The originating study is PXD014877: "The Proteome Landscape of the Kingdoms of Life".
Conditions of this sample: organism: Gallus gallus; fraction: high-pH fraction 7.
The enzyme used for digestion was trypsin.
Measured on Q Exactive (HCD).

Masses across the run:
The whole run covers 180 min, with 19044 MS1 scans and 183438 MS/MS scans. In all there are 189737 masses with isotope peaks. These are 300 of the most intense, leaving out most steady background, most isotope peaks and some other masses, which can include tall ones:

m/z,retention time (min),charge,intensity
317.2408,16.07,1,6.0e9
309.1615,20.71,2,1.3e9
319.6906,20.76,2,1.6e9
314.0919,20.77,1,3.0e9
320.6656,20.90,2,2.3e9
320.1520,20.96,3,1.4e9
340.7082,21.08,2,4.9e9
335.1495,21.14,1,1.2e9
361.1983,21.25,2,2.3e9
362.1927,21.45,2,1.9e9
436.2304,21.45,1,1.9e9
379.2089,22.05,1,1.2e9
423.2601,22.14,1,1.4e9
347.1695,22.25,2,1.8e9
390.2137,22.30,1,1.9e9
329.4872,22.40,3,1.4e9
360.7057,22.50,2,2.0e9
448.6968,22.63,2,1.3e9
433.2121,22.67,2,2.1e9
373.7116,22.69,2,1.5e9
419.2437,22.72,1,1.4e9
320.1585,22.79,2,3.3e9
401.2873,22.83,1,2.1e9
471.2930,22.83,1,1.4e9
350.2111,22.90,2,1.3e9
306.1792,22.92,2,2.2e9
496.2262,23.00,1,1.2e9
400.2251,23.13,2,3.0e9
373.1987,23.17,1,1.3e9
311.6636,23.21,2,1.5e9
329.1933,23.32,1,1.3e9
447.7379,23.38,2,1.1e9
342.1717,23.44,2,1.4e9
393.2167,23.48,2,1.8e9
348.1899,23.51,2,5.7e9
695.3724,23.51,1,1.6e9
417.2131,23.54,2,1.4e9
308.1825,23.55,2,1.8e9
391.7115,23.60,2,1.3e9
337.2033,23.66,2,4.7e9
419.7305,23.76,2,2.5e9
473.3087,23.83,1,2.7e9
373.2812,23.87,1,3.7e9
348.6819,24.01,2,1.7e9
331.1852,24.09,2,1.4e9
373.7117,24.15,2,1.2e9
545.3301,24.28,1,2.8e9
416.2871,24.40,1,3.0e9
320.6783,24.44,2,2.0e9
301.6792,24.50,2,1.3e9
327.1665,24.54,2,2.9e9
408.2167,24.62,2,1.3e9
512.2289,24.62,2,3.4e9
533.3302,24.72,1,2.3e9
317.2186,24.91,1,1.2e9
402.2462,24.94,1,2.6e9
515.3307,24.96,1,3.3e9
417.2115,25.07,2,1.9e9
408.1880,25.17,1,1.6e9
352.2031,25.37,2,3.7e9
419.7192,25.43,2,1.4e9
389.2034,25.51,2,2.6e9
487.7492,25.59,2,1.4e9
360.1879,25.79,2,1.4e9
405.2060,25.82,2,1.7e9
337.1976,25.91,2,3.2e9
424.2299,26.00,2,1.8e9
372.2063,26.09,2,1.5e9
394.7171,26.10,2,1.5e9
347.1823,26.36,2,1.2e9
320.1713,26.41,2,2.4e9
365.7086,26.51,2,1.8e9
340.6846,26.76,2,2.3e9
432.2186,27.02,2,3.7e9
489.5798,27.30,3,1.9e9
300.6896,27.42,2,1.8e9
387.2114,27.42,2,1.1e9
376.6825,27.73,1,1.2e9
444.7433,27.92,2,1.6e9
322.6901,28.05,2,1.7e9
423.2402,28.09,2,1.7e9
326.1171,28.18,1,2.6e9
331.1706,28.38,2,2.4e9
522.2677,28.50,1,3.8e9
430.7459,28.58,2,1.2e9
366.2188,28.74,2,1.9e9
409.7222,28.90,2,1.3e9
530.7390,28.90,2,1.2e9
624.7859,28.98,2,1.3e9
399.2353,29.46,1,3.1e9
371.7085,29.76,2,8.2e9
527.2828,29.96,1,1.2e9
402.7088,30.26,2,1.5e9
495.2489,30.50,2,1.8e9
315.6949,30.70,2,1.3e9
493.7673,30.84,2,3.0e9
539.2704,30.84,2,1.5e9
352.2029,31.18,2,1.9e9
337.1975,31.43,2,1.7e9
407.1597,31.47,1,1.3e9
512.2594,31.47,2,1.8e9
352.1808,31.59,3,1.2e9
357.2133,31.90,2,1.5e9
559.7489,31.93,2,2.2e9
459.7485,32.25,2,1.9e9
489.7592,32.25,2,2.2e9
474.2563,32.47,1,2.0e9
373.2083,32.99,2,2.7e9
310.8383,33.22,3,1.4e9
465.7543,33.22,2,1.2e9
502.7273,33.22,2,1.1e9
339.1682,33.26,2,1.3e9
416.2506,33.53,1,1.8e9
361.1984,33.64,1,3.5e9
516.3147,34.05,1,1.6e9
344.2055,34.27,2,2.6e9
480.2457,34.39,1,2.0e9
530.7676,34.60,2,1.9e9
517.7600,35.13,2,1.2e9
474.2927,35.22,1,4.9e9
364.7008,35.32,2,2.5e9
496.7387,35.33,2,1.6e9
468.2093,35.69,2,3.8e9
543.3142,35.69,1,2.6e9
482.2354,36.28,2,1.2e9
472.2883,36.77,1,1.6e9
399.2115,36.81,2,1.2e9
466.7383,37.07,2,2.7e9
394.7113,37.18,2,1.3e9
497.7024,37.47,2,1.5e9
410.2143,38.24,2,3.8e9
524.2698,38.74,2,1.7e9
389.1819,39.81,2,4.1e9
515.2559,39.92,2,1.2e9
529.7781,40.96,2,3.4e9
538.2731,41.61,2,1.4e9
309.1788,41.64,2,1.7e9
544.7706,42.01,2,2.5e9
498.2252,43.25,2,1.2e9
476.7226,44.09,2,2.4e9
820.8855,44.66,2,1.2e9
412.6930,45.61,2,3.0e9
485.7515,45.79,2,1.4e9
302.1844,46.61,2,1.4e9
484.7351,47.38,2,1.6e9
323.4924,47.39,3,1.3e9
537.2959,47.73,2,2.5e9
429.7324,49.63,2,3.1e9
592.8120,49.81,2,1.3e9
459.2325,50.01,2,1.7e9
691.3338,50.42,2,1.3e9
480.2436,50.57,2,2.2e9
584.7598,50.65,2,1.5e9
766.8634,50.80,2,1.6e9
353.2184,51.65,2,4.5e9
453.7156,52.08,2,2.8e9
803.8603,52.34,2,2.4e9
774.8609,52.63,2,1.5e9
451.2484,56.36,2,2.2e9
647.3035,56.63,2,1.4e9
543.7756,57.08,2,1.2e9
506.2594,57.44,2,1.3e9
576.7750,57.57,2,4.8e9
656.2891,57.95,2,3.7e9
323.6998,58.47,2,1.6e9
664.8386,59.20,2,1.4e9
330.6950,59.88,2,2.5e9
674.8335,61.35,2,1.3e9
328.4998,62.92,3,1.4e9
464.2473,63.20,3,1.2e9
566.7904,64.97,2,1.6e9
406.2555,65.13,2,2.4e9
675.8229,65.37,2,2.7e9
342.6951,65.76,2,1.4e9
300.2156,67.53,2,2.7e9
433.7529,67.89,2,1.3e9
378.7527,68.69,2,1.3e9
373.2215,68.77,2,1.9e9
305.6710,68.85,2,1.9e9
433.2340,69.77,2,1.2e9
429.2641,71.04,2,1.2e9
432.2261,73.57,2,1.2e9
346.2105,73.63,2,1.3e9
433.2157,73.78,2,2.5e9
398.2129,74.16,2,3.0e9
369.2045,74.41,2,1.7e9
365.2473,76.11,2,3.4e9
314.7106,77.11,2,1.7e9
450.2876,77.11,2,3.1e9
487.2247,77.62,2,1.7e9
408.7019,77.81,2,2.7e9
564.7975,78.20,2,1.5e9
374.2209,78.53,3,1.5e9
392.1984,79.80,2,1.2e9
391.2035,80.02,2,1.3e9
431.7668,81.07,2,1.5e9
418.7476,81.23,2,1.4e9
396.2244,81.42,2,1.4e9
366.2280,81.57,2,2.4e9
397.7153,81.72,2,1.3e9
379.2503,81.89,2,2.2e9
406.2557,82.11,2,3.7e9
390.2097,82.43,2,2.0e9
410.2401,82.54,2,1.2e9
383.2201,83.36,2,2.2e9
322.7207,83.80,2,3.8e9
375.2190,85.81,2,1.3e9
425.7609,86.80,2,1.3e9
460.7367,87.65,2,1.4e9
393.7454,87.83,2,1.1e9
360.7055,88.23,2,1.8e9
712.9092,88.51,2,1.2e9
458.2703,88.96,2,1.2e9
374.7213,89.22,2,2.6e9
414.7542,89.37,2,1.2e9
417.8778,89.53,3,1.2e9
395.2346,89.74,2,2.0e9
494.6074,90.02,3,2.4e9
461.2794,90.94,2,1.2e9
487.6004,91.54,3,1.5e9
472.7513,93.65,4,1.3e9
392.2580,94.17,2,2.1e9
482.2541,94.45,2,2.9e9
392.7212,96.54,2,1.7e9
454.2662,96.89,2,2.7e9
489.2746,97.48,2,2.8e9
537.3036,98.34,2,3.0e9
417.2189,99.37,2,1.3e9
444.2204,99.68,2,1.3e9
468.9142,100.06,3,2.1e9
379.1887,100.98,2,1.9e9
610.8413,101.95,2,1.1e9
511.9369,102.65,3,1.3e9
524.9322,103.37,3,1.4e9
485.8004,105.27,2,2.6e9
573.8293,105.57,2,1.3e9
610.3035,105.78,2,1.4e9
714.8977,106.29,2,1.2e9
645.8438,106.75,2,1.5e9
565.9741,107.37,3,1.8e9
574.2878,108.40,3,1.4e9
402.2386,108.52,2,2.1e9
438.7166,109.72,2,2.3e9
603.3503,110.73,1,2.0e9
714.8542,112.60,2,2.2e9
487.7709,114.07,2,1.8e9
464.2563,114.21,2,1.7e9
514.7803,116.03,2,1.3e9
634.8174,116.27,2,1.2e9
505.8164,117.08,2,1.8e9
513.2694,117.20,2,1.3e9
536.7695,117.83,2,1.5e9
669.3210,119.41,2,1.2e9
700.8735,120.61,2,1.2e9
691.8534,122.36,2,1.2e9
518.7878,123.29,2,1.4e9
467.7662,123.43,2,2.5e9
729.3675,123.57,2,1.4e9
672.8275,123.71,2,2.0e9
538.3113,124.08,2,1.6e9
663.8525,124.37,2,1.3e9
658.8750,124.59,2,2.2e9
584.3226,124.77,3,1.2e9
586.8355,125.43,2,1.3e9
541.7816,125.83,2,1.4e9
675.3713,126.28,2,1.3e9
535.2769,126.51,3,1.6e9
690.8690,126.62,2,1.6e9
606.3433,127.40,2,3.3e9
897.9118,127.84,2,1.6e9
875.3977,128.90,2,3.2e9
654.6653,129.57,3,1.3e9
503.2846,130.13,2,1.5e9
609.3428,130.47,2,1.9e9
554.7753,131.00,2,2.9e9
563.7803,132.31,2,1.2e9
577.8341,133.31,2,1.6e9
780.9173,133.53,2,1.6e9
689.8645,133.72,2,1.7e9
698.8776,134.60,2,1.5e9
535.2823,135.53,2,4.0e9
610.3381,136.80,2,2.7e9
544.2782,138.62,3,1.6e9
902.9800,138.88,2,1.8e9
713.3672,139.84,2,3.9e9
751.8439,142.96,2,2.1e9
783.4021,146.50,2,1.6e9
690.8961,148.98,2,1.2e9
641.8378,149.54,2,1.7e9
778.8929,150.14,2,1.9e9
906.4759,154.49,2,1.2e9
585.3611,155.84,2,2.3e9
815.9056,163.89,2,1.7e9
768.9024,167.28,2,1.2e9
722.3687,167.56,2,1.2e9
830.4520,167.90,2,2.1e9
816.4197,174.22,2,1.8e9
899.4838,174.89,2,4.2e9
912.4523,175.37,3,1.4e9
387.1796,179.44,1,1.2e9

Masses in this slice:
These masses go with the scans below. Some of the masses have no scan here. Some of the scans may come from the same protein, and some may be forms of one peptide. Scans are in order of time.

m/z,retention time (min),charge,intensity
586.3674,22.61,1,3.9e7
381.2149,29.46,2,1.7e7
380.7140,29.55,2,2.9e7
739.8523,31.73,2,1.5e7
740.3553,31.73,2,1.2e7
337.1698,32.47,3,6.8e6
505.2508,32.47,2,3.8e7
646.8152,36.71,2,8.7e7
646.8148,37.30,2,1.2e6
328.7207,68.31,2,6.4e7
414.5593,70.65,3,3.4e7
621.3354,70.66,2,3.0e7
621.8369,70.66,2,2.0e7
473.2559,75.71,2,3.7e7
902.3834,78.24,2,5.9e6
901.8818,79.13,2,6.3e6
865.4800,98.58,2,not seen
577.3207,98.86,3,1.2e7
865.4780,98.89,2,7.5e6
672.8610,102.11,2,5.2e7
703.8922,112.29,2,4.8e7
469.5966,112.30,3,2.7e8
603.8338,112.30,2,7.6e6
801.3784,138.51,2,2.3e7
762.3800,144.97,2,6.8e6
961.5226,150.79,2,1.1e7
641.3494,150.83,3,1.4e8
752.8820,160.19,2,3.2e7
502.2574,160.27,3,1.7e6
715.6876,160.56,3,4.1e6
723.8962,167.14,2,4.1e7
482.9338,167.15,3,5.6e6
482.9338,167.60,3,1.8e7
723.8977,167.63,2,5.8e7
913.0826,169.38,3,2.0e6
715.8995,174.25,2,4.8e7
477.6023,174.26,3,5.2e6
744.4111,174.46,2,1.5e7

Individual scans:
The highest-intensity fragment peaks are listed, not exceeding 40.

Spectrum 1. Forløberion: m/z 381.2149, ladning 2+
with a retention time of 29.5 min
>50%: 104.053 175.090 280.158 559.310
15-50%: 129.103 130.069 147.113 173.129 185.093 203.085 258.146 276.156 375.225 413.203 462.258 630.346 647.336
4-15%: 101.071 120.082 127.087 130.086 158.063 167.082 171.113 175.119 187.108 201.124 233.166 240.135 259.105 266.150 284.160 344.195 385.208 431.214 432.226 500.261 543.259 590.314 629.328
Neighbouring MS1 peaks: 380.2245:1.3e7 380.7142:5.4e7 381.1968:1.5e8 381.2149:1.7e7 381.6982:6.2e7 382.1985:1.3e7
Likeliest peptide: LGSNIEK as its M+1 isotope
ID confidence: 95%
Source protein: Spermatogenesis associated serine rich 2 (SPATS2, A0A8V0ZTB3) (or a close relative)
Assignments:
147.11  y1
276.16  y2
590.31  y5
647.34  y6
171.11  b2
258.15  b3
129.10  y1-H2O
130.09  y1-NH3
629.33  y6-H2O
240.14  b3-H2O

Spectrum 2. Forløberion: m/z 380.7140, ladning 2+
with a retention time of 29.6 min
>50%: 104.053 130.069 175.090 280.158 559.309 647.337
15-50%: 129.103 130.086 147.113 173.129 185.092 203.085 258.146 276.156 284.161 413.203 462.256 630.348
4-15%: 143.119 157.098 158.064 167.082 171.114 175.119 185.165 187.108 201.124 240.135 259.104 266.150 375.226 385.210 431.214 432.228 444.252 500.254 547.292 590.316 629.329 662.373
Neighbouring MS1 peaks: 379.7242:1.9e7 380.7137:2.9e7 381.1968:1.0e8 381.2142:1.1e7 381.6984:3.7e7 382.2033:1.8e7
Likeliest peptide: LGSNIEK
ID confidence: 55%
Not ruled out: IGSNLEK, probability 25%; another sequence or form, probability 20%
I/L variants: identical fragment masses.
Source protein: Spermatogenesis associated serine rich 2 (SPATS2, A0A8V0ZTB3) (or a close relative), if the peptide is right
Assignments (top candidate):
147.11  y1
276.16  y2
590.32  y5
647.34  y6
171.11  b2
258.15  b3
129.10  y1-H2O
130.09  y1-NH3
629.33  y6-H2O
240.14  b3-H2O
143.12  a2
259.10  internal GSN

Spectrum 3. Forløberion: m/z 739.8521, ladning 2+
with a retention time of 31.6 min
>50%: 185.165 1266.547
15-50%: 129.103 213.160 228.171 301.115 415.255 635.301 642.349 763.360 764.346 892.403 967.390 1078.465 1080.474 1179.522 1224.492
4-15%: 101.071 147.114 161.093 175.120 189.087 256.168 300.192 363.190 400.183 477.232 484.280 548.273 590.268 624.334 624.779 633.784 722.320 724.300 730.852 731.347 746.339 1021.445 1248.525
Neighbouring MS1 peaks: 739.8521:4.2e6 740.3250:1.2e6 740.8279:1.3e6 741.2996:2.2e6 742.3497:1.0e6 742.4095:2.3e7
Likeliest peptide: LVSTGEEQSANSEK
ID confidence: 99%
Source protein: Spermatogenesis associated serine rich 2 (SPATS2, A0A8V0ZTB3)
Assignments:
147.11  y1
363.19  y3
477.23  y4
548.27  y5
635.30  y6
763.36  y7
892.40  y8
1021.45  y9
1078.47  y10
1179.52  y11
590.27  y11²⁺
1266.55  y12
633.78  y12²⁺
213.16  b2
300.19  b3
129.10  y1-H2O
746.34  y7-NH3
1248.53  y12-H2O
624.78  y12-H2O²⁺
185.17  a2
730.85  precursor-H2O²⁺
731.35  precursor-NH3²⁺
161.09  internal ST-CO
189.09  internal ST
101.07  immonium Q

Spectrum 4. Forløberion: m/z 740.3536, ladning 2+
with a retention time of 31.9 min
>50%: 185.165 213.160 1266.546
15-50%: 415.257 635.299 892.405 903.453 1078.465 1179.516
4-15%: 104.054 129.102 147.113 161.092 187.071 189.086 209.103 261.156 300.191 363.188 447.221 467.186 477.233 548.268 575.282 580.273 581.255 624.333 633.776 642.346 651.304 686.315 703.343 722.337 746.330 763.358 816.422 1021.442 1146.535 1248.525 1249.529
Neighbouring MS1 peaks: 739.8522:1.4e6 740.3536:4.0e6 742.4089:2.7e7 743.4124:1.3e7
Likeliest peptide: LVSTGEEQSANSEK as its M+1 isotope
ID confidence: 99%
Source protein: Spermatogenesis associated serine rich 2 (SPATS2, A0A8V0ZTB3)
Assignments:
147.11  y1
363.19  y3
477.23  y4
548.27  y5
635.30  y6
763.36  y7
892.41  y8
1021.44  y9
1078.47  y10
1179.52  y11
1266.55  y12
633.78  y12²⁺
213.16  b2
300.19  b3
129.10  y1-H2O
746.33  y7-NH3
581.26  y11-H2O²⁺
1248.53  y12-H2O
1249.53  y12-NH3
185.17  a2
161.09  internal ST-CO
187.07  internal GE
189.09  internal ST

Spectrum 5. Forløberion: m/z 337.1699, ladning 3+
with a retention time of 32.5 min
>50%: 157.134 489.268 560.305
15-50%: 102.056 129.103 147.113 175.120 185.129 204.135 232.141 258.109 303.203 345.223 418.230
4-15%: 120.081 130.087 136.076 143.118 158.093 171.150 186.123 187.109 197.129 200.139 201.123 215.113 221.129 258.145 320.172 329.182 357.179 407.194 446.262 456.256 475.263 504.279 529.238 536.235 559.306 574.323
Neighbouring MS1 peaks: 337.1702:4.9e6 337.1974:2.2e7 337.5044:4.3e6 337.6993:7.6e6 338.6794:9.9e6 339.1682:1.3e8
Likeliest peptide: KYDEELGR
ID confidence: 99%
Source protein: Spermatogenesis associated serine rich 2 (SPATS2, A0A8V0ZTB3)
Assignments:
175.12  y1
232.14  y2
345.22  y3
407.19  b3
536.24  b4
158.09  y1-NH3
215.11  y2-NH3
456.26  y4-H2O
102.06  immonium E
136.08  immonium Y

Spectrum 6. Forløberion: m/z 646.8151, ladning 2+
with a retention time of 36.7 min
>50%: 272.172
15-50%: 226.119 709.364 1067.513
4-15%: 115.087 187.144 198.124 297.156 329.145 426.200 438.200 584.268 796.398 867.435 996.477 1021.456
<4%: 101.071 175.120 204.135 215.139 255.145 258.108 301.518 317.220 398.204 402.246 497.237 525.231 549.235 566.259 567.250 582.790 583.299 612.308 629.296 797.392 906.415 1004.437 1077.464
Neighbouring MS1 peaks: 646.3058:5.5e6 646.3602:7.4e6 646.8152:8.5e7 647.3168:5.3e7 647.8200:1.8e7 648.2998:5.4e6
Likeliest peptide: PQAEASPGPADPR
ID confidence: 99%
Source protein: Spermatogenesis associated serine rich 2 (SPATS2, A0A8V0ZTB3)
Assignments:
175.12  y1
272.17  y2
612.31  y6
709.36  y7
796.40  y8
867.44  y9
996.48  y10
1067.51  y11
226.12  b2
297.16  b3
426.20  b4
497.24  b5
584.27  b6
1021.46  b11
255.15  y2-NH3
566.26  b6-H2O
1004.44  b11-NH3
198.12  a2
398.20  a4
329.15  internal QAE
438.20  internal PGPAD
101.07  immonium Q

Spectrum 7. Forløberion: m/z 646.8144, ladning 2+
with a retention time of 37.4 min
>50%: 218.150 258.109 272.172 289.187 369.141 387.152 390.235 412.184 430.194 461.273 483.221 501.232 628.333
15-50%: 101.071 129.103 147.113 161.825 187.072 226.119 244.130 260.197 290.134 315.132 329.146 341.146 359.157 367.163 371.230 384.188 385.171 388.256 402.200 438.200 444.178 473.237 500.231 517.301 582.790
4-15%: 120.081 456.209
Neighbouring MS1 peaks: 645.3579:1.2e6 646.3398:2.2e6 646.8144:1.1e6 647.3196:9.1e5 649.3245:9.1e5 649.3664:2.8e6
Likeliest peptide: no peptide assigned

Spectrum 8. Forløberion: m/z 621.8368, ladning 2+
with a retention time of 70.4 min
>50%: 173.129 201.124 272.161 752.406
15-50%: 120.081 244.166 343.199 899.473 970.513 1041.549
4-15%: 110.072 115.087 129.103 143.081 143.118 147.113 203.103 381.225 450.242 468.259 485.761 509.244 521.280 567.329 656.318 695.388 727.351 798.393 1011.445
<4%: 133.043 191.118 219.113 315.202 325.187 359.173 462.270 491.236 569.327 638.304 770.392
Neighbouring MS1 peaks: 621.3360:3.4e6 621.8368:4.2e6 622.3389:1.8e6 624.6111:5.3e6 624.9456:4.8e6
Likeliest peptide: SIAAFGQVSHPK as its M+1 isotope
ID confidence: 99%
Source protein: Spermatogenesis associated serine rich 2 (SPATS2, A0A8V0ZTB3)
Assignments:
147.11  y1
244.17  y2
381.23  y3
468.26  y4
567.33  y5
695.39  y6
752.41  y7
899.47  y8
450.24  y8²⁺
970.51  y9
485.76  y9²⁺
1041.55  y10
521.28  y10²⁺
201.12  b2
272.16  b3
343.20  b4
129.10  y1-H2O
325.19  b4-H2O
173.13  a2
315.20  a4
115.09  internal AA-CO
143.08  internal AA
191.12  internal AF-CO
219.11  internal AF
110.07  immonium H
120.08  immonium F

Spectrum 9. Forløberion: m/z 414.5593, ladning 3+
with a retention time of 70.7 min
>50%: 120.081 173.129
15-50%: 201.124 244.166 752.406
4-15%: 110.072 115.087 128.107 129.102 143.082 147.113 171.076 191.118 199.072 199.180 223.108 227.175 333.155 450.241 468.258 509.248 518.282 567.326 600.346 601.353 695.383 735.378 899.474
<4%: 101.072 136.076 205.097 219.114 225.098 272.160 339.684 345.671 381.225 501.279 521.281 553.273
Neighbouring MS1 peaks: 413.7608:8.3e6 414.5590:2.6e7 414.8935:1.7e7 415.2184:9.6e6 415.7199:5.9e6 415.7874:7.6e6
Likeliest peptide: SIAAFGQVSHPK
ID confidence: 99%
Source protein: Spermatogenesis associated serine rich 2 (SPATS2, A0A8V0ZTB3)
Assignments:
147.11  y1
244.17  y2
381.23  y3
191.12  y3²⁺
468.26  y4
567.33  y5
695.38  y6
752.41  y7
899.47  y8
450.24  y8²⁺
521.28  y10²⁺
201.12  b2
272.16  b3
129.10  y1-H2O
339.68  y6-NH3²⁺
735.38  y7-NH3
173.13  a2
115.09  internal AA-CO
143.08  internal AA
205.10  internal FG
219.11  internal AF
225.10  internal SH
333.16  internal FGQ
101.07  immonium Q
110.07  immonium H
120.08  immonium F

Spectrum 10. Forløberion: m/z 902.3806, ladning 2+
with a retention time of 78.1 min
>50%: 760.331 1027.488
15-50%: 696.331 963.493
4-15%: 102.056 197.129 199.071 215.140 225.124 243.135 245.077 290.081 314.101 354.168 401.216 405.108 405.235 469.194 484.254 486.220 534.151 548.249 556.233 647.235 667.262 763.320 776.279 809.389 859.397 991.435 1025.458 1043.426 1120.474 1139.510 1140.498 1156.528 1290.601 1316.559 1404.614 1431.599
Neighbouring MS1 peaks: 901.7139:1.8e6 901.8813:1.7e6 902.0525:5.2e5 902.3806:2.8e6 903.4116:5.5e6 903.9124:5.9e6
Likeliest peptide: ELEDC[Carbamidomethyl]EPAVPDM[Oxidation]PER as its M+1 isotope
ID confidence: 99%
Source protein: Spermatogenesis associated serine rich 2 (SPATS2, A0A8V0ZTB3)
Assignments:
401.22  y3
548.25  y4
760.33  y6
859.40  y7
1027.49  y9
1156.53  y10
1316.56  y11
1431.60  y12
243.14  b2
647.24  b5
776.28  b6
1043.43  b9
1140.50  b10
484.25  y4-CH4SO
696.33  y6-CH4SO
963.49  y9-CH4SO
1139.51  y10-NH3
225.12  b2-H2O
354.17  b3-H2O
469.19  b4-H2O
102.06  a1
215.14  a2
197.13  internal VP
245.08  internal ED
290.08  internal C[Carbamidomethyl]E
405.11  internal EDC[Carbamidomethyl]
534.15  internal EDC[Carbamidomethyl]E

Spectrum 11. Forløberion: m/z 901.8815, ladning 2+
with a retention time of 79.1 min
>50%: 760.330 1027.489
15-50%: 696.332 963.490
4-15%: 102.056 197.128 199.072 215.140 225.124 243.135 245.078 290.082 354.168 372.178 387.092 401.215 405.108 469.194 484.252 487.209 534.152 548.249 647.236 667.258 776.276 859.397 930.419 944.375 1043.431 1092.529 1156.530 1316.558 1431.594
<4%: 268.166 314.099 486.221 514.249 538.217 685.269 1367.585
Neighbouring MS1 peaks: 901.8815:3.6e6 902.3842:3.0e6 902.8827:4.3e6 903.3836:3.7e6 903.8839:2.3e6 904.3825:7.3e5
Likeliest peptide: ELEDC[Carbamidomethyl]EPAVPDM[Oxidation]PER
ID confidence: 99%
Source protein: Spermatogenesis associated serine rich 2 (SPATS2, A0A8V0ZTB3)
Assignments:
401.22  y3
548.25  y4
760.33  y6
859.40  y7
1027.49  y9
514.25  y9²⁺
1156.53  y10
1316.56  y11
1431.59  y12
243.14  b2
372.18  b3
487.21  b4
647.24  b5
776.28  b6
944.38  b8
1043.43  b9
484.25  y4-CH4SO
696.33  y6-CH4SO
963.49  y9-CH4SO
1092.53  y10-CH4SO
1367.59  y12-CH4SO
225.12  b2-H2O
354.17  b3-H2O
469.19  b4-H2O
102.06  a1
215.14  a2
197.13  internal VP
245.08  internal ED
268.17  internal PAV
290.08  internal C[Carbamidomethyl]E
405.11  internal EDC[Carbamidomethyl]
534.15  internal EDC[Carbamidomethyl]E

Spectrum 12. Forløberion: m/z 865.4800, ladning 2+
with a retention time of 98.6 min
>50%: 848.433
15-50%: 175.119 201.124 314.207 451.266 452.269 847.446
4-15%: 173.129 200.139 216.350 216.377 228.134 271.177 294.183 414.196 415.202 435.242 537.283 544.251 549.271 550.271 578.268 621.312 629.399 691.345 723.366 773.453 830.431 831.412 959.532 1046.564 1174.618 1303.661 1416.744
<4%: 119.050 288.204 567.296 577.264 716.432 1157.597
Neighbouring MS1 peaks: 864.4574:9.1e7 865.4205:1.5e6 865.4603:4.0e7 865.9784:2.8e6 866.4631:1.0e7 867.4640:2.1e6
Likeliest peptide: TVIIEQSWGSPK[Carbamidomethyl]VTK
ID confidence: 70%
Not ruled out: another sequence or form, probability 30%
Source protein: 60 kDa heat shock protein, mitochondrial (HSPD1, Q5ZL72), if the peptide is right
Assignments:
629.40  y5
716.43  y6
773.45  y7
959.53  y8
1046.56  y9
1174.62  y10
1303.66  y11
1416.74  y12
201.12  b2
314.21  b3
1157.60  y10-NH3
173.13  a2

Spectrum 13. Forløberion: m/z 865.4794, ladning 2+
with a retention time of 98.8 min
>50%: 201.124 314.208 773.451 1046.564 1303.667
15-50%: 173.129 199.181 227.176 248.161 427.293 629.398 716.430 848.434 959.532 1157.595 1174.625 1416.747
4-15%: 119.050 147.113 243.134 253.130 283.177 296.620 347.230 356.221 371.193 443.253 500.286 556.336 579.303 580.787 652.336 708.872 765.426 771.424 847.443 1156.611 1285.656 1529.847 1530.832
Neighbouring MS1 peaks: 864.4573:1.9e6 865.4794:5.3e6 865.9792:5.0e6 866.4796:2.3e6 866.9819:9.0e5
Likeliest peptide: TVIIEQSWGSPK[Carbamidomethyl]VTK
ID confidence: 75%
Not ruled out: another sequence or form, probability 25%
Source protein: 60 kDa heat shock protein, mitochondrial (HSPD1, Q5ZL72), if the peptide is right
Assignments:
147.11  y1
248.16  y2
347.23  y3
629.40  y5
716.43  y6
773.45  y7
959.53  y8
1046.56  y9
1174.63  y10
1303.67  y11
652.34  y11²⁺
1416.75  y12
708.87  y12²⁺
1529.85  y13
765.43  y13²⁺
201.12  b2
314.21  b3
427.29  b4
556.34  b5
771.42  b7
1156.61  y10-H2O
1157.60  y10-NH3
579.30  y10-NH3²⁺
1285.66  y11-H2O
173.13  a2
199.18  internal II-CO
227.18  internal II
243.13  internal IE
283.18  internal PK[Carbamidomethyl]
356.22  internal IIE
371.19  internal IEQ

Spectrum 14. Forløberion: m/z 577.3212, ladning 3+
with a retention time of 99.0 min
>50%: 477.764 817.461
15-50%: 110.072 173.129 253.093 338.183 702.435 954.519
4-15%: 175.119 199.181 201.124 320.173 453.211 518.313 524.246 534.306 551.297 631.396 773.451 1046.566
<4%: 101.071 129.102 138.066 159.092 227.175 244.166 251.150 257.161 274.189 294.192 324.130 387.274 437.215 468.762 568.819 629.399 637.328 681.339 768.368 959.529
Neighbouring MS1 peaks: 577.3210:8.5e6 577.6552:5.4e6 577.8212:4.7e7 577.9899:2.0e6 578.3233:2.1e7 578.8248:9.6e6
Likeliest peptide: TVIIEQSWGSPK[Carbamidomethyl]VTK
ID confidence: 35%
Not ruled out: another sequence or form, probability 65%
Source protein: 60 kDa heat shock protein, mitochondrial (HSPD1, Q5ZL72), if the peptide is right
Assignments:
629.40  y5
773.45  y7
959.53  y8
1046.57  y9
201.12  b2
129.10  y1-H2O
173.13  a2
101.07  immonium Q
159.09  immonium W

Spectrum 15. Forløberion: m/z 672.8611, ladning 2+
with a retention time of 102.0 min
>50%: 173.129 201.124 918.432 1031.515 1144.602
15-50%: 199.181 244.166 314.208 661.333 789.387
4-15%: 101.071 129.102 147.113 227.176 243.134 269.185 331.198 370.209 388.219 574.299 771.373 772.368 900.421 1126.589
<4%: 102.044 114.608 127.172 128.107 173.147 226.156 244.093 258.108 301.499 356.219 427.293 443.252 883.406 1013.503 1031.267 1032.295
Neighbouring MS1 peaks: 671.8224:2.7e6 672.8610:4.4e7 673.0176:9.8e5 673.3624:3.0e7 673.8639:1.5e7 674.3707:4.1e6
Likeliest peptide: TVIIEQSWGSPK
ID confidence: 99%
Source protein: 60 kDa heat shock protein, mitochondrial (HSPD1, Q5ZL72)
Assignments:
147.11  y1
244.17  y2
331.20  y3
388.22  y4
574.30  y5
661.33  y6
789.39  y7
918.43  y8
1031.52  y9
1144.60  y10
201.12  b2
314.21  b3
427.29  b4
129.10  y1-H2O
226.16  y2-H2O
370.21  y4-H2O
771.37  y7-H2O
772.37  y7-NH3
900.42  y8-H2O
1013.50  y9-H2O
1126.59  y10-H2O
173.13  a2
199.18  internal II-CO
227.18  internal II
243.13  internal IE
258.11  internal EQ
356.22  internal IIE
101.07  immonium Q

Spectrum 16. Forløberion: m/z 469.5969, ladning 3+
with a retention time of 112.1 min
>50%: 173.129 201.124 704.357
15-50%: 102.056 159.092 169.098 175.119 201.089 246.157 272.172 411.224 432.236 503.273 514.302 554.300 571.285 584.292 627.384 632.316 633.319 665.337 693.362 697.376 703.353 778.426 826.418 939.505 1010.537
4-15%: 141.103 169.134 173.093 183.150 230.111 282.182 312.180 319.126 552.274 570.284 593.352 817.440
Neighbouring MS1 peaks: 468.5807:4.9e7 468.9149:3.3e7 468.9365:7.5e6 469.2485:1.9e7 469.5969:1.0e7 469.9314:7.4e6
Likeliest peptide: SIVPALEIANSHR
ID confidence: 99%
Source protein: 60 kDa heat shock protein, mitochondrial (HSPD1, Q5ZL72)
Assignments:
175.12  y1
312.18  y2
584.29  y5
697.38  y6
826.42  y7
939.51  y8
1010.54  y9
554.30  y10²⁺
201.12  b2
282.18  b3-H2O
173.13  a2
411.22  internal PALE
102.06  immonium E

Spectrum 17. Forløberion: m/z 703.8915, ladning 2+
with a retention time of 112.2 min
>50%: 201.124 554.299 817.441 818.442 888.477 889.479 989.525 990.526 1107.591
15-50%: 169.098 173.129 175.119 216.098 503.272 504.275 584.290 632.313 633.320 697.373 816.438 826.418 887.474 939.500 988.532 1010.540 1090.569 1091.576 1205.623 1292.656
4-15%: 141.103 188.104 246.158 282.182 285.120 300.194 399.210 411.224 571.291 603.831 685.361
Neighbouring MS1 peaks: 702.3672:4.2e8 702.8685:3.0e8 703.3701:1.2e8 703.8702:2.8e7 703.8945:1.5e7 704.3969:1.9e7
Same neutral mass as scan 16, in a different charge state and at about the same time. Shared peaks include that scan's b2, y1, y5, y6, y7, y8, y9 and y10²⁺.
Likeliest peptide: SIVPALEIANSHR
ID confidence: 99%
Source protein: 60 kDa heat shock protein, mitochondrial (HSPD1, Q5ZL72)
Assignments:
175.12  y1
399.21  y3
584.29  y5
697.37  y6
826.42  y7
939.50  y8
1010.54  y9
1107.59  y10
554.30  y10²⁺
603.83  y11²⁺
201.12  b2
300.19  b3
1090.57  y10-NH3
282.18  b3-H2O
173.13  a2
411.22  internal PALE

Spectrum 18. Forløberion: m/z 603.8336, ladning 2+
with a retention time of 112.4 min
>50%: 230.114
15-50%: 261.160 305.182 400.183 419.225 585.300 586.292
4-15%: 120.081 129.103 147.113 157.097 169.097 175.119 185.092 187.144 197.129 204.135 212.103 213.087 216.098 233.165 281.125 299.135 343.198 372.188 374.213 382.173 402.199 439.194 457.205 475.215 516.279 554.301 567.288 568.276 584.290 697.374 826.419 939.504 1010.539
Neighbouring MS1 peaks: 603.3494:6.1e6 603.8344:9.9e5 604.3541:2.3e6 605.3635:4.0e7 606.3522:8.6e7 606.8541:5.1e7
Relative to scan 17, this peptide measures about 200.12 Da lighter. The two peak together, so the shorter may have broken off the longer in the ion source. The peaks in common include that scan's y1, y5, y6, y7, y8, y9 and y10²⁺.
Likeliest peptide: VPALEIANSHR
ID confidence: 90%
Source protein: 60 kDa heat shock protein, mitochondrial (HSPD1, Q5ZL72)
Assignments:
175.12  y1
584.29  y5
697.37  y6
826.42  y7
939.50  y8
1010.54  y9
554.30  y10²⁺
197.13  b2

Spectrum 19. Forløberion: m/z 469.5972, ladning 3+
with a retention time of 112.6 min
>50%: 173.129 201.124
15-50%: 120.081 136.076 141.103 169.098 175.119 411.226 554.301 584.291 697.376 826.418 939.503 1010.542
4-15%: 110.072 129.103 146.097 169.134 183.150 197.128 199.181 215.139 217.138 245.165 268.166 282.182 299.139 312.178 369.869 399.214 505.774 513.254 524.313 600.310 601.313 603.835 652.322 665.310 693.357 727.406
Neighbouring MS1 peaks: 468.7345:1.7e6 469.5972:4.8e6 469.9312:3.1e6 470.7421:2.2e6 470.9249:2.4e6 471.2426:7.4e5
Same precursor as scan 16. Shared peaks include that scan's y1, y2, y5, y6, y7, y8, y9 and y10²⁺.
Likeliest peptide: SIVPALEIANSHR
ID confidence: 99%
Source protein: 60 kDa heat shock protein, mitochondrial (HSPD1, Q5ZL72)
Assignments:
175.12  y1
312.18  y2
399.21  y3
513.25  y4
584.29  y5
697.38  y6
826.42  y7
939.50  y8
1010.54  y9
505.77  y9²⁺
554.30  y10²⁺
369.87  y10³⁺
603.84  y11²⁺
201.12  b2
282.18  b3-H2O
173.13  a2
141.10  internal PA-CO
169.10  internal PA
169.13  internal VP-CO
197.13  internal VP
268.17  internal VPA
411.23  internal PALE
524.31  internal PALEI
110.07  immonium H

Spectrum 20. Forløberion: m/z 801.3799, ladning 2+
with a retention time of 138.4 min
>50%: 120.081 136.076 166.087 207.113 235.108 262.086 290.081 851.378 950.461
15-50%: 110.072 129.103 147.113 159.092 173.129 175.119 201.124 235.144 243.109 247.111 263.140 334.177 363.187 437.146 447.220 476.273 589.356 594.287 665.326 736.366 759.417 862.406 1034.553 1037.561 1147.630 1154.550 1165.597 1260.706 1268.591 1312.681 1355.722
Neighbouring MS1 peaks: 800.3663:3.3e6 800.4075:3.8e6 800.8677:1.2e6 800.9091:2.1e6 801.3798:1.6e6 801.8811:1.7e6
Likeliest peptide: C[Carbamidomethyl]EFQDAYVLISEK
ID confidence: 55%
Not ruled out: C[Carbamidomethyl]EFQDAYVLLSEK, probability 40%
I/L variants: identical fragment masses.
Source protein: 60 kDa heat shock protein, mitochondrial (HSPD1, Q5ZL72)
Assignments (top candidate):
147.11  y1
363.19  y3
476.27  y4
589.36  y5
1037.56  y9
1312.68  y11
290.08  b2
437.15  b3
129.10  y1-H2O
262.09  a2
334.18  internal AYV
120.08  immonium F
136.08  immonium Y

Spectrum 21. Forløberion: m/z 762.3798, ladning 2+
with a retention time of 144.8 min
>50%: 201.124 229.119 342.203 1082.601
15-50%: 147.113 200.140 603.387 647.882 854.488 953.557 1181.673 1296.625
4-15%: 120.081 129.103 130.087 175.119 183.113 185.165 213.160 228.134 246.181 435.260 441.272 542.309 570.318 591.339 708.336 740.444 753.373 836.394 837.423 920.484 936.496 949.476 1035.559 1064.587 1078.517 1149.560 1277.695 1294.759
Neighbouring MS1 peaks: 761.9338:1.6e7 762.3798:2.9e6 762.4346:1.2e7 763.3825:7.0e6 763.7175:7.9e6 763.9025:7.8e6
Likeliest peptide: QVFAELQSSLMDR
ID confidence: 99%
Source protein: Spermatogenesis associated serine rich 2 (SPATS2, A0A8V0ZTB3)
Assignments:
175.12  y1
708.34  y6
836.39  y7
949.48  y8
1078.52  y9
1149.56  y10
1296.63  y11
228.13  b2
200.14  a2
753.37  precursor-H2O²⁺
120.08  immonium F
Likely co-fragmented peptide: DILVEVNHPFIVK, charge 2, m/z 761.94; its peaks: y1 147.11, b2 229.12, y2 246.18, b3 342.20, b4 441.27, b5 570.32, y5 603.39, y6 740.44, y7 854.49, b8 920.48, y8 953.56, y9 1082.60, y10 1181.67, b11 1277.70, y11 1294.76

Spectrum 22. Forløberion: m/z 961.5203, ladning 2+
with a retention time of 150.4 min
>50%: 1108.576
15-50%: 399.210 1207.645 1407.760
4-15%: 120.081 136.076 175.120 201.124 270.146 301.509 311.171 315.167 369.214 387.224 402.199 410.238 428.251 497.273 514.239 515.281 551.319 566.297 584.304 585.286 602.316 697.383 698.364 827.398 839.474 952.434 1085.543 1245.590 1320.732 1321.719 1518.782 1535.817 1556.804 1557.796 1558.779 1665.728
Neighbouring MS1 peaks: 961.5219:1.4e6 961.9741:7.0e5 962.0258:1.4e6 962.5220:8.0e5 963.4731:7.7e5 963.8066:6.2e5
Likeliest peptide: ISSVQSIVPALEIAN[Deamidated]SHR
ID confidence: 99%
Source protein: 60 kDa heat shock protein, mitochondrial (HSPD1, Q5ZL72)
Assignments:
175.12  y1
399.21  y3
514.24  y4
698.36  y6
827.40  y7
1108.58  y10
1207.65  y11
1320.73  y12
1407.76  y13
1535.82  y14
201.12  b2
387.22  b4
515.28  b5
602.32  b6
1518.78  y14-NH3
270.15  b3-H2O
369.21  b4-H2O
497.27  b5-H2O
584.30  b6-H2O
585.29  b6-NH3
697.38  b7-H2O
315.17  internal SVQ
402.20  internal SSVQ
428.25  internal VQSI

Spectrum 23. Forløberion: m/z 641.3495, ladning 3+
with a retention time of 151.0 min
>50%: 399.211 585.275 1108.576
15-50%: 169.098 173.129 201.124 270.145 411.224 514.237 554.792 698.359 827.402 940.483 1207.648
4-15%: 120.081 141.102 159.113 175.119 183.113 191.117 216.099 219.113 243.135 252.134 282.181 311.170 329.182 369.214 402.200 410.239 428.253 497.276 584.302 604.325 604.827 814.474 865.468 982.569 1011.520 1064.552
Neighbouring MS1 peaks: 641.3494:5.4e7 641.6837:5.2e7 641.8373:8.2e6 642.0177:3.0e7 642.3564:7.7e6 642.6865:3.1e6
Same neutral mass as scan 22, in a different charge state. The peaks in common include that scan's b2, y1, y3, y4, y6, y7, y10 and y11.
Likeliest peptide: ISSVQSIVPALEIAN[Deamidated]SHR
ID confidence: 99%
Source protein: 60 kDa heat shock protein, mitochondrial (HSPD1, Q5ZL72)
Assignments:
175.12  y1
399.21  y3
514.24  y4
585.28  y5
698.36  y6
827.40  y7
940.48  y8
1011.52  y9
1108.58  y10
554.79  y10²⁺
1207.65  y11
604.33  y11²⁺
201.12  b2
814.47  b8
183.11  b2-H2O
270.15  b3-H2O
369.21  b4-H2O
497.28  b5-H2O
584.30  b6-H2O
865.47  b17-H2O²⁺
173.13  a2
141.10  internal PA-CO
169.10  internal PA
216.10  internal QS
243.14  internal LE
282.18  internal PAL
311.17  internal QSI-H2O
329.18  internal QSI
402.20  internal SSVQ
411.22  internal PALE
428.25  internal VQSI
604.83  y11²⁺ iso1

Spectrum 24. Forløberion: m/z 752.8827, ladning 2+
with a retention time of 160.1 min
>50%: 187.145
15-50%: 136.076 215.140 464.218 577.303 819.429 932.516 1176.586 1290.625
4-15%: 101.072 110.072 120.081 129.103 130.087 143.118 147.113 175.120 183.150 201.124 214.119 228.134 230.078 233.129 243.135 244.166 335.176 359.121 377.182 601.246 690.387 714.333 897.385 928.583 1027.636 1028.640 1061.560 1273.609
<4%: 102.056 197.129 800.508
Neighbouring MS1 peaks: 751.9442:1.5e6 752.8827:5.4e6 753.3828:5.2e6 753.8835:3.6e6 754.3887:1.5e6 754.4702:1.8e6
Likeliest peptide: TLNDELEIIEGMK
ID confidence: 98%
Source protein: 60 kDa heat shock protein, mitochondrial (HSPD1, Q5ZL72) (or a close relative)
Assignments:
147.11  y1
335.18  y3
464.22  y4
577.30  y5
690.39  y6
819.43  y7
932.52  y8
1061.56  y9
1176.59  y10
1290.63  y11
215.14  b2
129.10  y1-H2O
130.09  y1-NH3
1273.61  y11-NH3
197.13  b2-H2O
187.15  a2
228.13  internal LN
230.08  internal ND
243.14  internal EL
359.12  internal NDE
102.06  immonium E

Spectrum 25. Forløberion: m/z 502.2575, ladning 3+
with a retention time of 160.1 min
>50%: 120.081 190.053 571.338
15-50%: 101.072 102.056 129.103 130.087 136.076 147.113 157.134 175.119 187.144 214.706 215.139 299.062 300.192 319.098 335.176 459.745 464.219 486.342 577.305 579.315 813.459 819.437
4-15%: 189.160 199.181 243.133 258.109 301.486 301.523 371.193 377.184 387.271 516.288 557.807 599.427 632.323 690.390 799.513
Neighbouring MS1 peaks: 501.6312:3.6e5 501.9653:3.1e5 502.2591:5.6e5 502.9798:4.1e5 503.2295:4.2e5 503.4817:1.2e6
Same neutral mass as scan 24, in a different charge state and at about the same time. Recurring here: that scan's b2, y1, y3, y4, y5, y6 and y7.
Likeliest peptide: TLNDELEIIEGMK
ID confidence: 98%
Source protein: 60 kDa heat shock protein, mitochondrial (HSPD1, Q5ZL72) (or a close relative)
Assignments:
147.11  y1
335.18  y3
464.22  y4
577.31  y5
690.39  y6
819.44  y7
215.14  b2
129.10  y1-H2O
130.09  y1-NH3
187.14  a2
102.06  immonium E

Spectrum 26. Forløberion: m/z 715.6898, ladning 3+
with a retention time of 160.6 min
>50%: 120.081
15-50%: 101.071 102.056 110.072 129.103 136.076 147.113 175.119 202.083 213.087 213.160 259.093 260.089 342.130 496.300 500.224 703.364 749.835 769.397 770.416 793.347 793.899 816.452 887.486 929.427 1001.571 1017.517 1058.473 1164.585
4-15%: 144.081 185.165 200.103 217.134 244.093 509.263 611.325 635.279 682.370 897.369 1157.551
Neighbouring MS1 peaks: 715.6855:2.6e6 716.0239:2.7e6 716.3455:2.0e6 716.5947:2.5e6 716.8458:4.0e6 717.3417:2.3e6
Likeliest peptide: SNNEIVLVLQHFDNC[Carbamidomethyl]VDK as its M+1 isotope
ID confidence: 70%
Not ruled out: another sequence or form, probability 30%
Source protein: Spermatogenesis associated serine rich 2 (SPATS2, A0A8V0ZTB3), if the peptide is right
Assignments:
147.11  y1
635.28  y5
897.37  y7
793.90  y13²⁺
202.08  b2
770.42  b7
129.10  y1-H2O
101.07  immonium Q
102.06  immonium E
110.07  immonium H
120.08  immonium F

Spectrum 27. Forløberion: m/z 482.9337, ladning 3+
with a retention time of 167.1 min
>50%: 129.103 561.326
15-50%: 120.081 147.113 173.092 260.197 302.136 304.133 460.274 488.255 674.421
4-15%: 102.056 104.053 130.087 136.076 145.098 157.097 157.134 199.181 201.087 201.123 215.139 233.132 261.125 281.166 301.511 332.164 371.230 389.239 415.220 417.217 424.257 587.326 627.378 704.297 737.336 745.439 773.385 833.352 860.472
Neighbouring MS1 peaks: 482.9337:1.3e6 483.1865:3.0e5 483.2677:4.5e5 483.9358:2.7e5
Likeliest peptide: GVM[Oxidation]LAVDAITAELK
ID confidence: 99%
Source protein: 60 kDa heat shock protein, mitochondrial (HSPD1, Q5ZL72)
Assignments:
147.11  y1
260.20  y2
389.24  y3
460.27  y4
561.33  y5
281.17  y5²⁺
745.44  y7
860.47  y8
157.10  b2
304.13  b3
417.22  b4
488.26  b5
587.33  b6
773.39  b8
130.09  y1-NH3
371.23  y3-H2O
424.26  b5-CH4SO
129.10  a2
145.10  internal TA-CO
173.09  internal TA
201.09  internal AE
215.14  internal IT
233.13  internal M[Oxidation]L-CO
261.13  internal M[Oxidation]L
302.14  internal TAE
332.16  internal M[Oxidation]LA
415.22  internal ITAE
102.06  immonium E
104.05  immonium M

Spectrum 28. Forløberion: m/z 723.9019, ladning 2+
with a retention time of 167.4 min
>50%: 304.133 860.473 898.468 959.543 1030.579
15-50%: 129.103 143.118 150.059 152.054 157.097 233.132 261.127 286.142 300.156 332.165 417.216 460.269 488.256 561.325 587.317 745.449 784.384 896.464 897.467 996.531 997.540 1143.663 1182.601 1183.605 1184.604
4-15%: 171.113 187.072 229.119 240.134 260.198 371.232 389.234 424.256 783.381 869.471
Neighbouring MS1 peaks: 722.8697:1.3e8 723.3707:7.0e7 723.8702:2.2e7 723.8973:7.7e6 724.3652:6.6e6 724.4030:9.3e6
Same neutral mass as scan 27, in a different charge state and at about the same time. The peaks in common include that scan's b3, b4, b5, b6, y2, y5, y7 and y8.
Likeliest peptide: GVM[Oxidation]LAVDAITAELK
ID confidence: 90%
Source protein: 60 kDa heat shock protein, mitochondrial (HSPD1, Q5ZL72)
Assignments:
260.20  y2
561.33  y5
745.45  y7
860.47  y8
959.54  y9
1030.58  y10
1143.66  y11
157.10  b2
304.13  b3
417.22  b4
488.26  b5
587.32  b6
371.23  y3-H2O
240.13  b3-CH4SO
424.26  b5-CH4SO
129.10  a2
143.12  internal AV-CO
171.11  internal AV
187.07  internal DA
233.13  internal M[Oxidation]L-CO
261.13  internal M[Oxidation]L
286.14  internal AVD
300.16  internal DAI
332.17  internal M[Oxidation]LA

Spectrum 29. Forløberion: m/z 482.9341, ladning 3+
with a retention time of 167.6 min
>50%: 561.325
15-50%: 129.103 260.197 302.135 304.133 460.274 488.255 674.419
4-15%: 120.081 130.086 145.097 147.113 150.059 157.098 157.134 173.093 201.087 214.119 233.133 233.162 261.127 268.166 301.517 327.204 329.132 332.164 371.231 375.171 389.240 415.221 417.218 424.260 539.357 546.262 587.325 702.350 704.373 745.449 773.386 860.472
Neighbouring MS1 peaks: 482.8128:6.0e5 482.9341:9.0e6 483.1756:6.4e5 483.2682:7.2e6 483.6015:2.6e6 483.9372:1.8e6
Same precursor as scan 27. The peaks in common include scan 27's b8, y1, y2, y3, y4, y5, y7 and y8.
Likeliest peptide: GVM[Oxidation]LAVDAITAELK
ID confidence: 99%
Source protein: 60 kDa heat shock protein, mitochondrial (HSPD1, Q5ZL72)
Assignments:
147.11  y1
260.20  y2
389.24  y3
460.27  y4
561.33  y5
745.45  y7
860.47  y8
157.10  b2
304.13  b3
417.22  b4
488.26  b5
587.33  b6
702.35  b7
773.39  b8
130.09  y1-NH3
371.23  y3-H2O
129.10  a2
145.10  internal TA-CO
173.09  internal TA
201.09  internal AE
233.13  internal M[Oxidation]L-CO
261.13  internal M[Oxidation]L
302.14  internal TAE
332.16  internal M[Oxidation]LA
415.22  internal ITAE

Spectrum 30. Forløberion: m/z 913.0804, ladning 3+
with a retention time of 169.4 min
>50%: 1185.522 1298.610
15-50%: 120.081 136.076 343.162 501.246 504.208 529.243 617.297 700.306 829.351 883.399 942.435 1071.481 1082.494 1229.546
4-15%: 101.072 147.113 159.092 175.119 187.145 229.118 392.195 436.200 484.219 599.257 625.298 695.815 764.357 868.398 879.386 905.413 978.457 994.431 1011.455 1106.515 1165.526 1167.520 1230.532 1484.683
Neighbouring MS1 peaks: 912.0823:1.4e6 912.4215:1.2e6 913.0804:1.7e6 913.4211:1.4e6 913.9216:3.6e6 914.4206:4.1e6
Likeliest peptide: DPSGFIFDVQSNTVM[Oxidation]AQGGTFENMK as its M+1 isotope
ID confidence: 95%
Source protein: Spermatogenesis associated serine rich 2 (SPATS2, A0A8V0ZTB3)
Assignments:
147.11  y1
392.20  y3
883.40  y8
1011.46  y9
1082.49  y10
504.21  b5
617.30  b6
764.36  b7
879.39  b8
978.46  b9
1106.52  b10
994.43  y9-NH3
1165.53  y11-CH4SO
343.16  internal DVQ
101.07  immonium Q
120.08  immonium F

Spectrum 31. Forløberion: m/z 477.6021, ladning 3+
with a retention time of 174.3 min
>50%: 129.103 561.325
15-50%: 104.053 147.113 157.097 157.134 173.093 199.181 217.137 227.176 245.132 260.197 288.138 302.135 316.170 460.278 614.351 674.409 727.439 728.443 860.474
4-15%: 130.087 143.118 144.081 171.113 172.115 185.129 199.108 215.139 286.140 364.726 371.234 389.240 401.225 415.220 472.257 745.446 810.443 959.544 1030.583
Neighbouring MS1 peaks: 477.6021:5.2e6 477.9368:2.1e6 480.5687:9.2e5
Relative to scan 27, the neutral mass is about 15.99 Da lighter. The peaks in common include scan 27's b2, y1, y2, y3, y4, y5, y7 and y8. Moved by the same mass: scan 27's b3 to 288.14, b4 to 401.23, b5 to 472.26.
Likeliest peptide: GVMLAVDAITAELK
ID confidence: 99%
Source protein: 60 kDa heat shock protein, mitochondrial (HSPD1, Q5ZL72)
Assignments:
147.11  y1
260.20  y2
389.24  y3
460.28  y4
561.33  y5
674.41  y6
745.45  y7
860.47  y8
959.54  y9
1030.58  y10
157.10  b2
288.14  b3
401.23  b4
472.26  b5
130.09  y1-NH3
371.23  y3-H2O
727.44  y7-H2O
129.10  a2
143.12  internal AV-CO
157.13  internal LA-CO
171.11  internal AV
173.09  internal TA
185.13  internal LA
215.14  internal IT
217.14  internal ML-CO
245.13  internal ML
286.14  internal AVD
302.14  internal TAE
316.17  internal MLA
415.22  internal ITAE
104.05  immonium M

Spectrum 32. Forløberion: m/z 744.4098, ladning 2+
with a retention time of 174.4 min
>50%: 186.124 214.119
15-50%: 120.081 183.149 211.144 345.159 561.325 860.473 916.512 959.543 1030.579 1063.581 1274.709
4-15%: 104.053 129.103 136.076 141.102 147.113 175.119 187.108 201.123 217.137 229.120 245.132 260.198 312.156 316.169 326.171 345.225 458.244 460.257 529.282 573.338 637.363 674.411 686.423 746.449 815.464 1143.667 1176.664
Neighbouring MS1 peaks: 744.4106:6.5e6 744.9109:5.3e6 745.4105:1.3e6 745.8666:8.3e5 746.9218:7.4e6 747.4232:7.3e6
Relative to scan 31, the neutral mass is about 57.02 Da heavier. Recurring here: that scan's y1, y2, y5, y6, y8, y9 and y10. Moved by the same mass: that scan's b2 to 214.12, b3 to 345.16, b4 to 458.24, b5 to 529.28.
Likeliest peptide: [Carbamidomethyl]-GVMLAVDAITAELK
ID confidence: 70%
Not ruled out: another sequence or form, probability 30%
Source protein: 60 kDa heat shock protein, mitochondrial (HSPD1, Q5ZL72), if the peptide is right
Assignments:
147.11  y1
260.20  y2
561.33  y5
674.41  y6
860.47  y8
959.54  y9
1030.58  y10
1143.67  y11
1274.71  y12
214.12  b2
345.16  b3
458.24  b4
529.28  b5
129.10  y1-H2O
186.12  a2
217.14  internal ML-CO
245.13  internal ML
316.17  internal MLA
104.05  immonium M

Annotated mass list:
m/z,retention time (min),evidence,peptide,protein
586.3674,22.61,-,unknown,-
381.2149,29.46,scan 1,LGSNIEK as its M+1 isotope,SPATS2 (or a close relative)
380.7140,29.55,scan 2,LGSNIEK (uncertain),"SPATS2 (or a close relative), if the peptide is right"
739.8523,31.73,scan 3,LVSTGEEQSANSEK,SPATS2
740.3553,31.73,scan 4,LVSTGEEQSANSEK as its M+1 isotope,SPATS2
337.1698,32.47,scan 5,KYDEELGR,SPATS2
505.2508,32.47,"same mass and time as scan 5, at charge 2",KYDEELGR,SPATS2
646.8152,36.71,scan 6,PQAEASPGPADPR,SPATS2
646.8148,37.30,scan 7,unknown,-
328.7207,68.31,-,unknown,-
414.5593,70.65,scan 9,SIAAFGQVSHPK,SPATS2
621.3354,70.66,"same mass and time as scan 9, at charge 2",SIAAFGQVSHPK,SPATS2
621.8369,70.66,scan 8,SIAAFGQVSHPK as its M+1 isotope,SPATS2
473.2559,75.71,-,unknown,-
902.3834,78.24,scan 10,ELEDC[Carbamidomethyl]EPAVPDM[Oxidation]PER as its M+1 isotope,SPATS2
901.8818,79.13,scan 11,ELEDC[Carbamidomethyl]EPAVPDM[Oxidation]PER,SPATS2
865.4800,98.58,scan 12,TVIIEQSWGSPK[Carbamidomethyl]VTK (uncertain),"HSPD1, if the peptide is right"
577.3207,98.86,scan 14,TVIIEQSWGSPK[Carbamidomethyl]VTK (only a guess),"HSPD1, if the peptide is right"
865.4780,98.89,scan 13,TVIIEQSWGSPK[Carbamidomethyl]VTK (uncertain),"HSPD1, if the peptide is right"
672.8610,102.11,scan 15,TVIIEQSWGSPK,HSPD1
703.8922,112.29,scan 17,SIVPALEIANSHR,HSPD1
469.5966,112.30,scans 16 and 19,SIVPALEIANSHR,HSPD1
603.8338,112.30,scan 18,VPALEIANSHR,HSPD1
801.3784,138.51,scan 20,C[Carbamidomethyl]EFQDAYVLISEK (I or L uncertain),HSPD1
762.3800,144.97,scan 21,QVFAELQSSLMDR,SPATS2
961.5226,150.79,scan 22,ISSVQSIVPALEIAN[Deamidated]SHR,HSPD1
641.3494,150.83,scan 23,ISSVQSIVPALEIAN[Deamidated]SHR,HSPD1
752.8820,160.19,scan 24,TLNDELEIIEGMK,HSPD1 (or a close relative)
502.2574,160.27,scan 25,TLNDELEIIEGMK,HSPD1 (or a close relative)
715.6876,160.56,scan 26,SNNEIVLVLQHFDNC[Carbamidomethyl]VDK as its M+1 isotope (uncertain),"SPATS2, if the peptide is right"
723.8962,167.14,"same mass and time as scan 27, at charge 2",GVM[Oxidation]LAVDAITAELK,HSPD1
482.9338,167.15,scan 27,GVM[Oxidation]LAVDAITAELK,HSPD1
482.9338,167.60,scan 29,GVM[Oxidation]LAVDAITAELK,HSPD1
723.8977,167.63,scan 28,GVM[Oxidation]LAVDAITAELK,HSPD1
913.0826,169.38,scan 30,DPSGFIFDVQSNTVM[Oxidation]AQGGTFENMK as its M+1 isotope,SPATS2
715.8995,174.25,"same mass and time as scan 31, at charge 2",GVMLAVDAITAELK,HSPD1
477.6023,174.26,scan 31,GVMLAVDAITAELK,HSPD1
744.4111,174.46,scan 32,[Carbamidomethyl]-GVMLAVDAITAELK (uncertain),"HSPD1, if the peptide is right"

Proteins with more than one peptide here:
- Scans 1, 3, 4, 5, 6, 8, 9, 10, 11, 21 and 30: 8 peptides of Spermatogenesis associated serine rich 2 (SPATS2, A0A8V0ZTB3). These scans cover residues 9-33, 98-110, 112-125, 159-173, 240-246, 278-290, 349-356 and 370-381 of its 536 residues. 1 of the peptides could also come from a close relative. Scans 2 and 26 may belong here too.
- Scans 15, 16, 17, 18, 19, 20, 22, 23, 24, 25, 27, 28, 29 and 31: 7 peptides of 60 kDa heat shock protein, mitochondrial (HSPD1, Q5ZL72). These scans cover residues 61-72, 143-156, 206-218, 237-249 and 251-268 of its 573 residues. 1 of the peptides could also come from a close relative. Scans 12, 13, 14 and 32 may belong here too.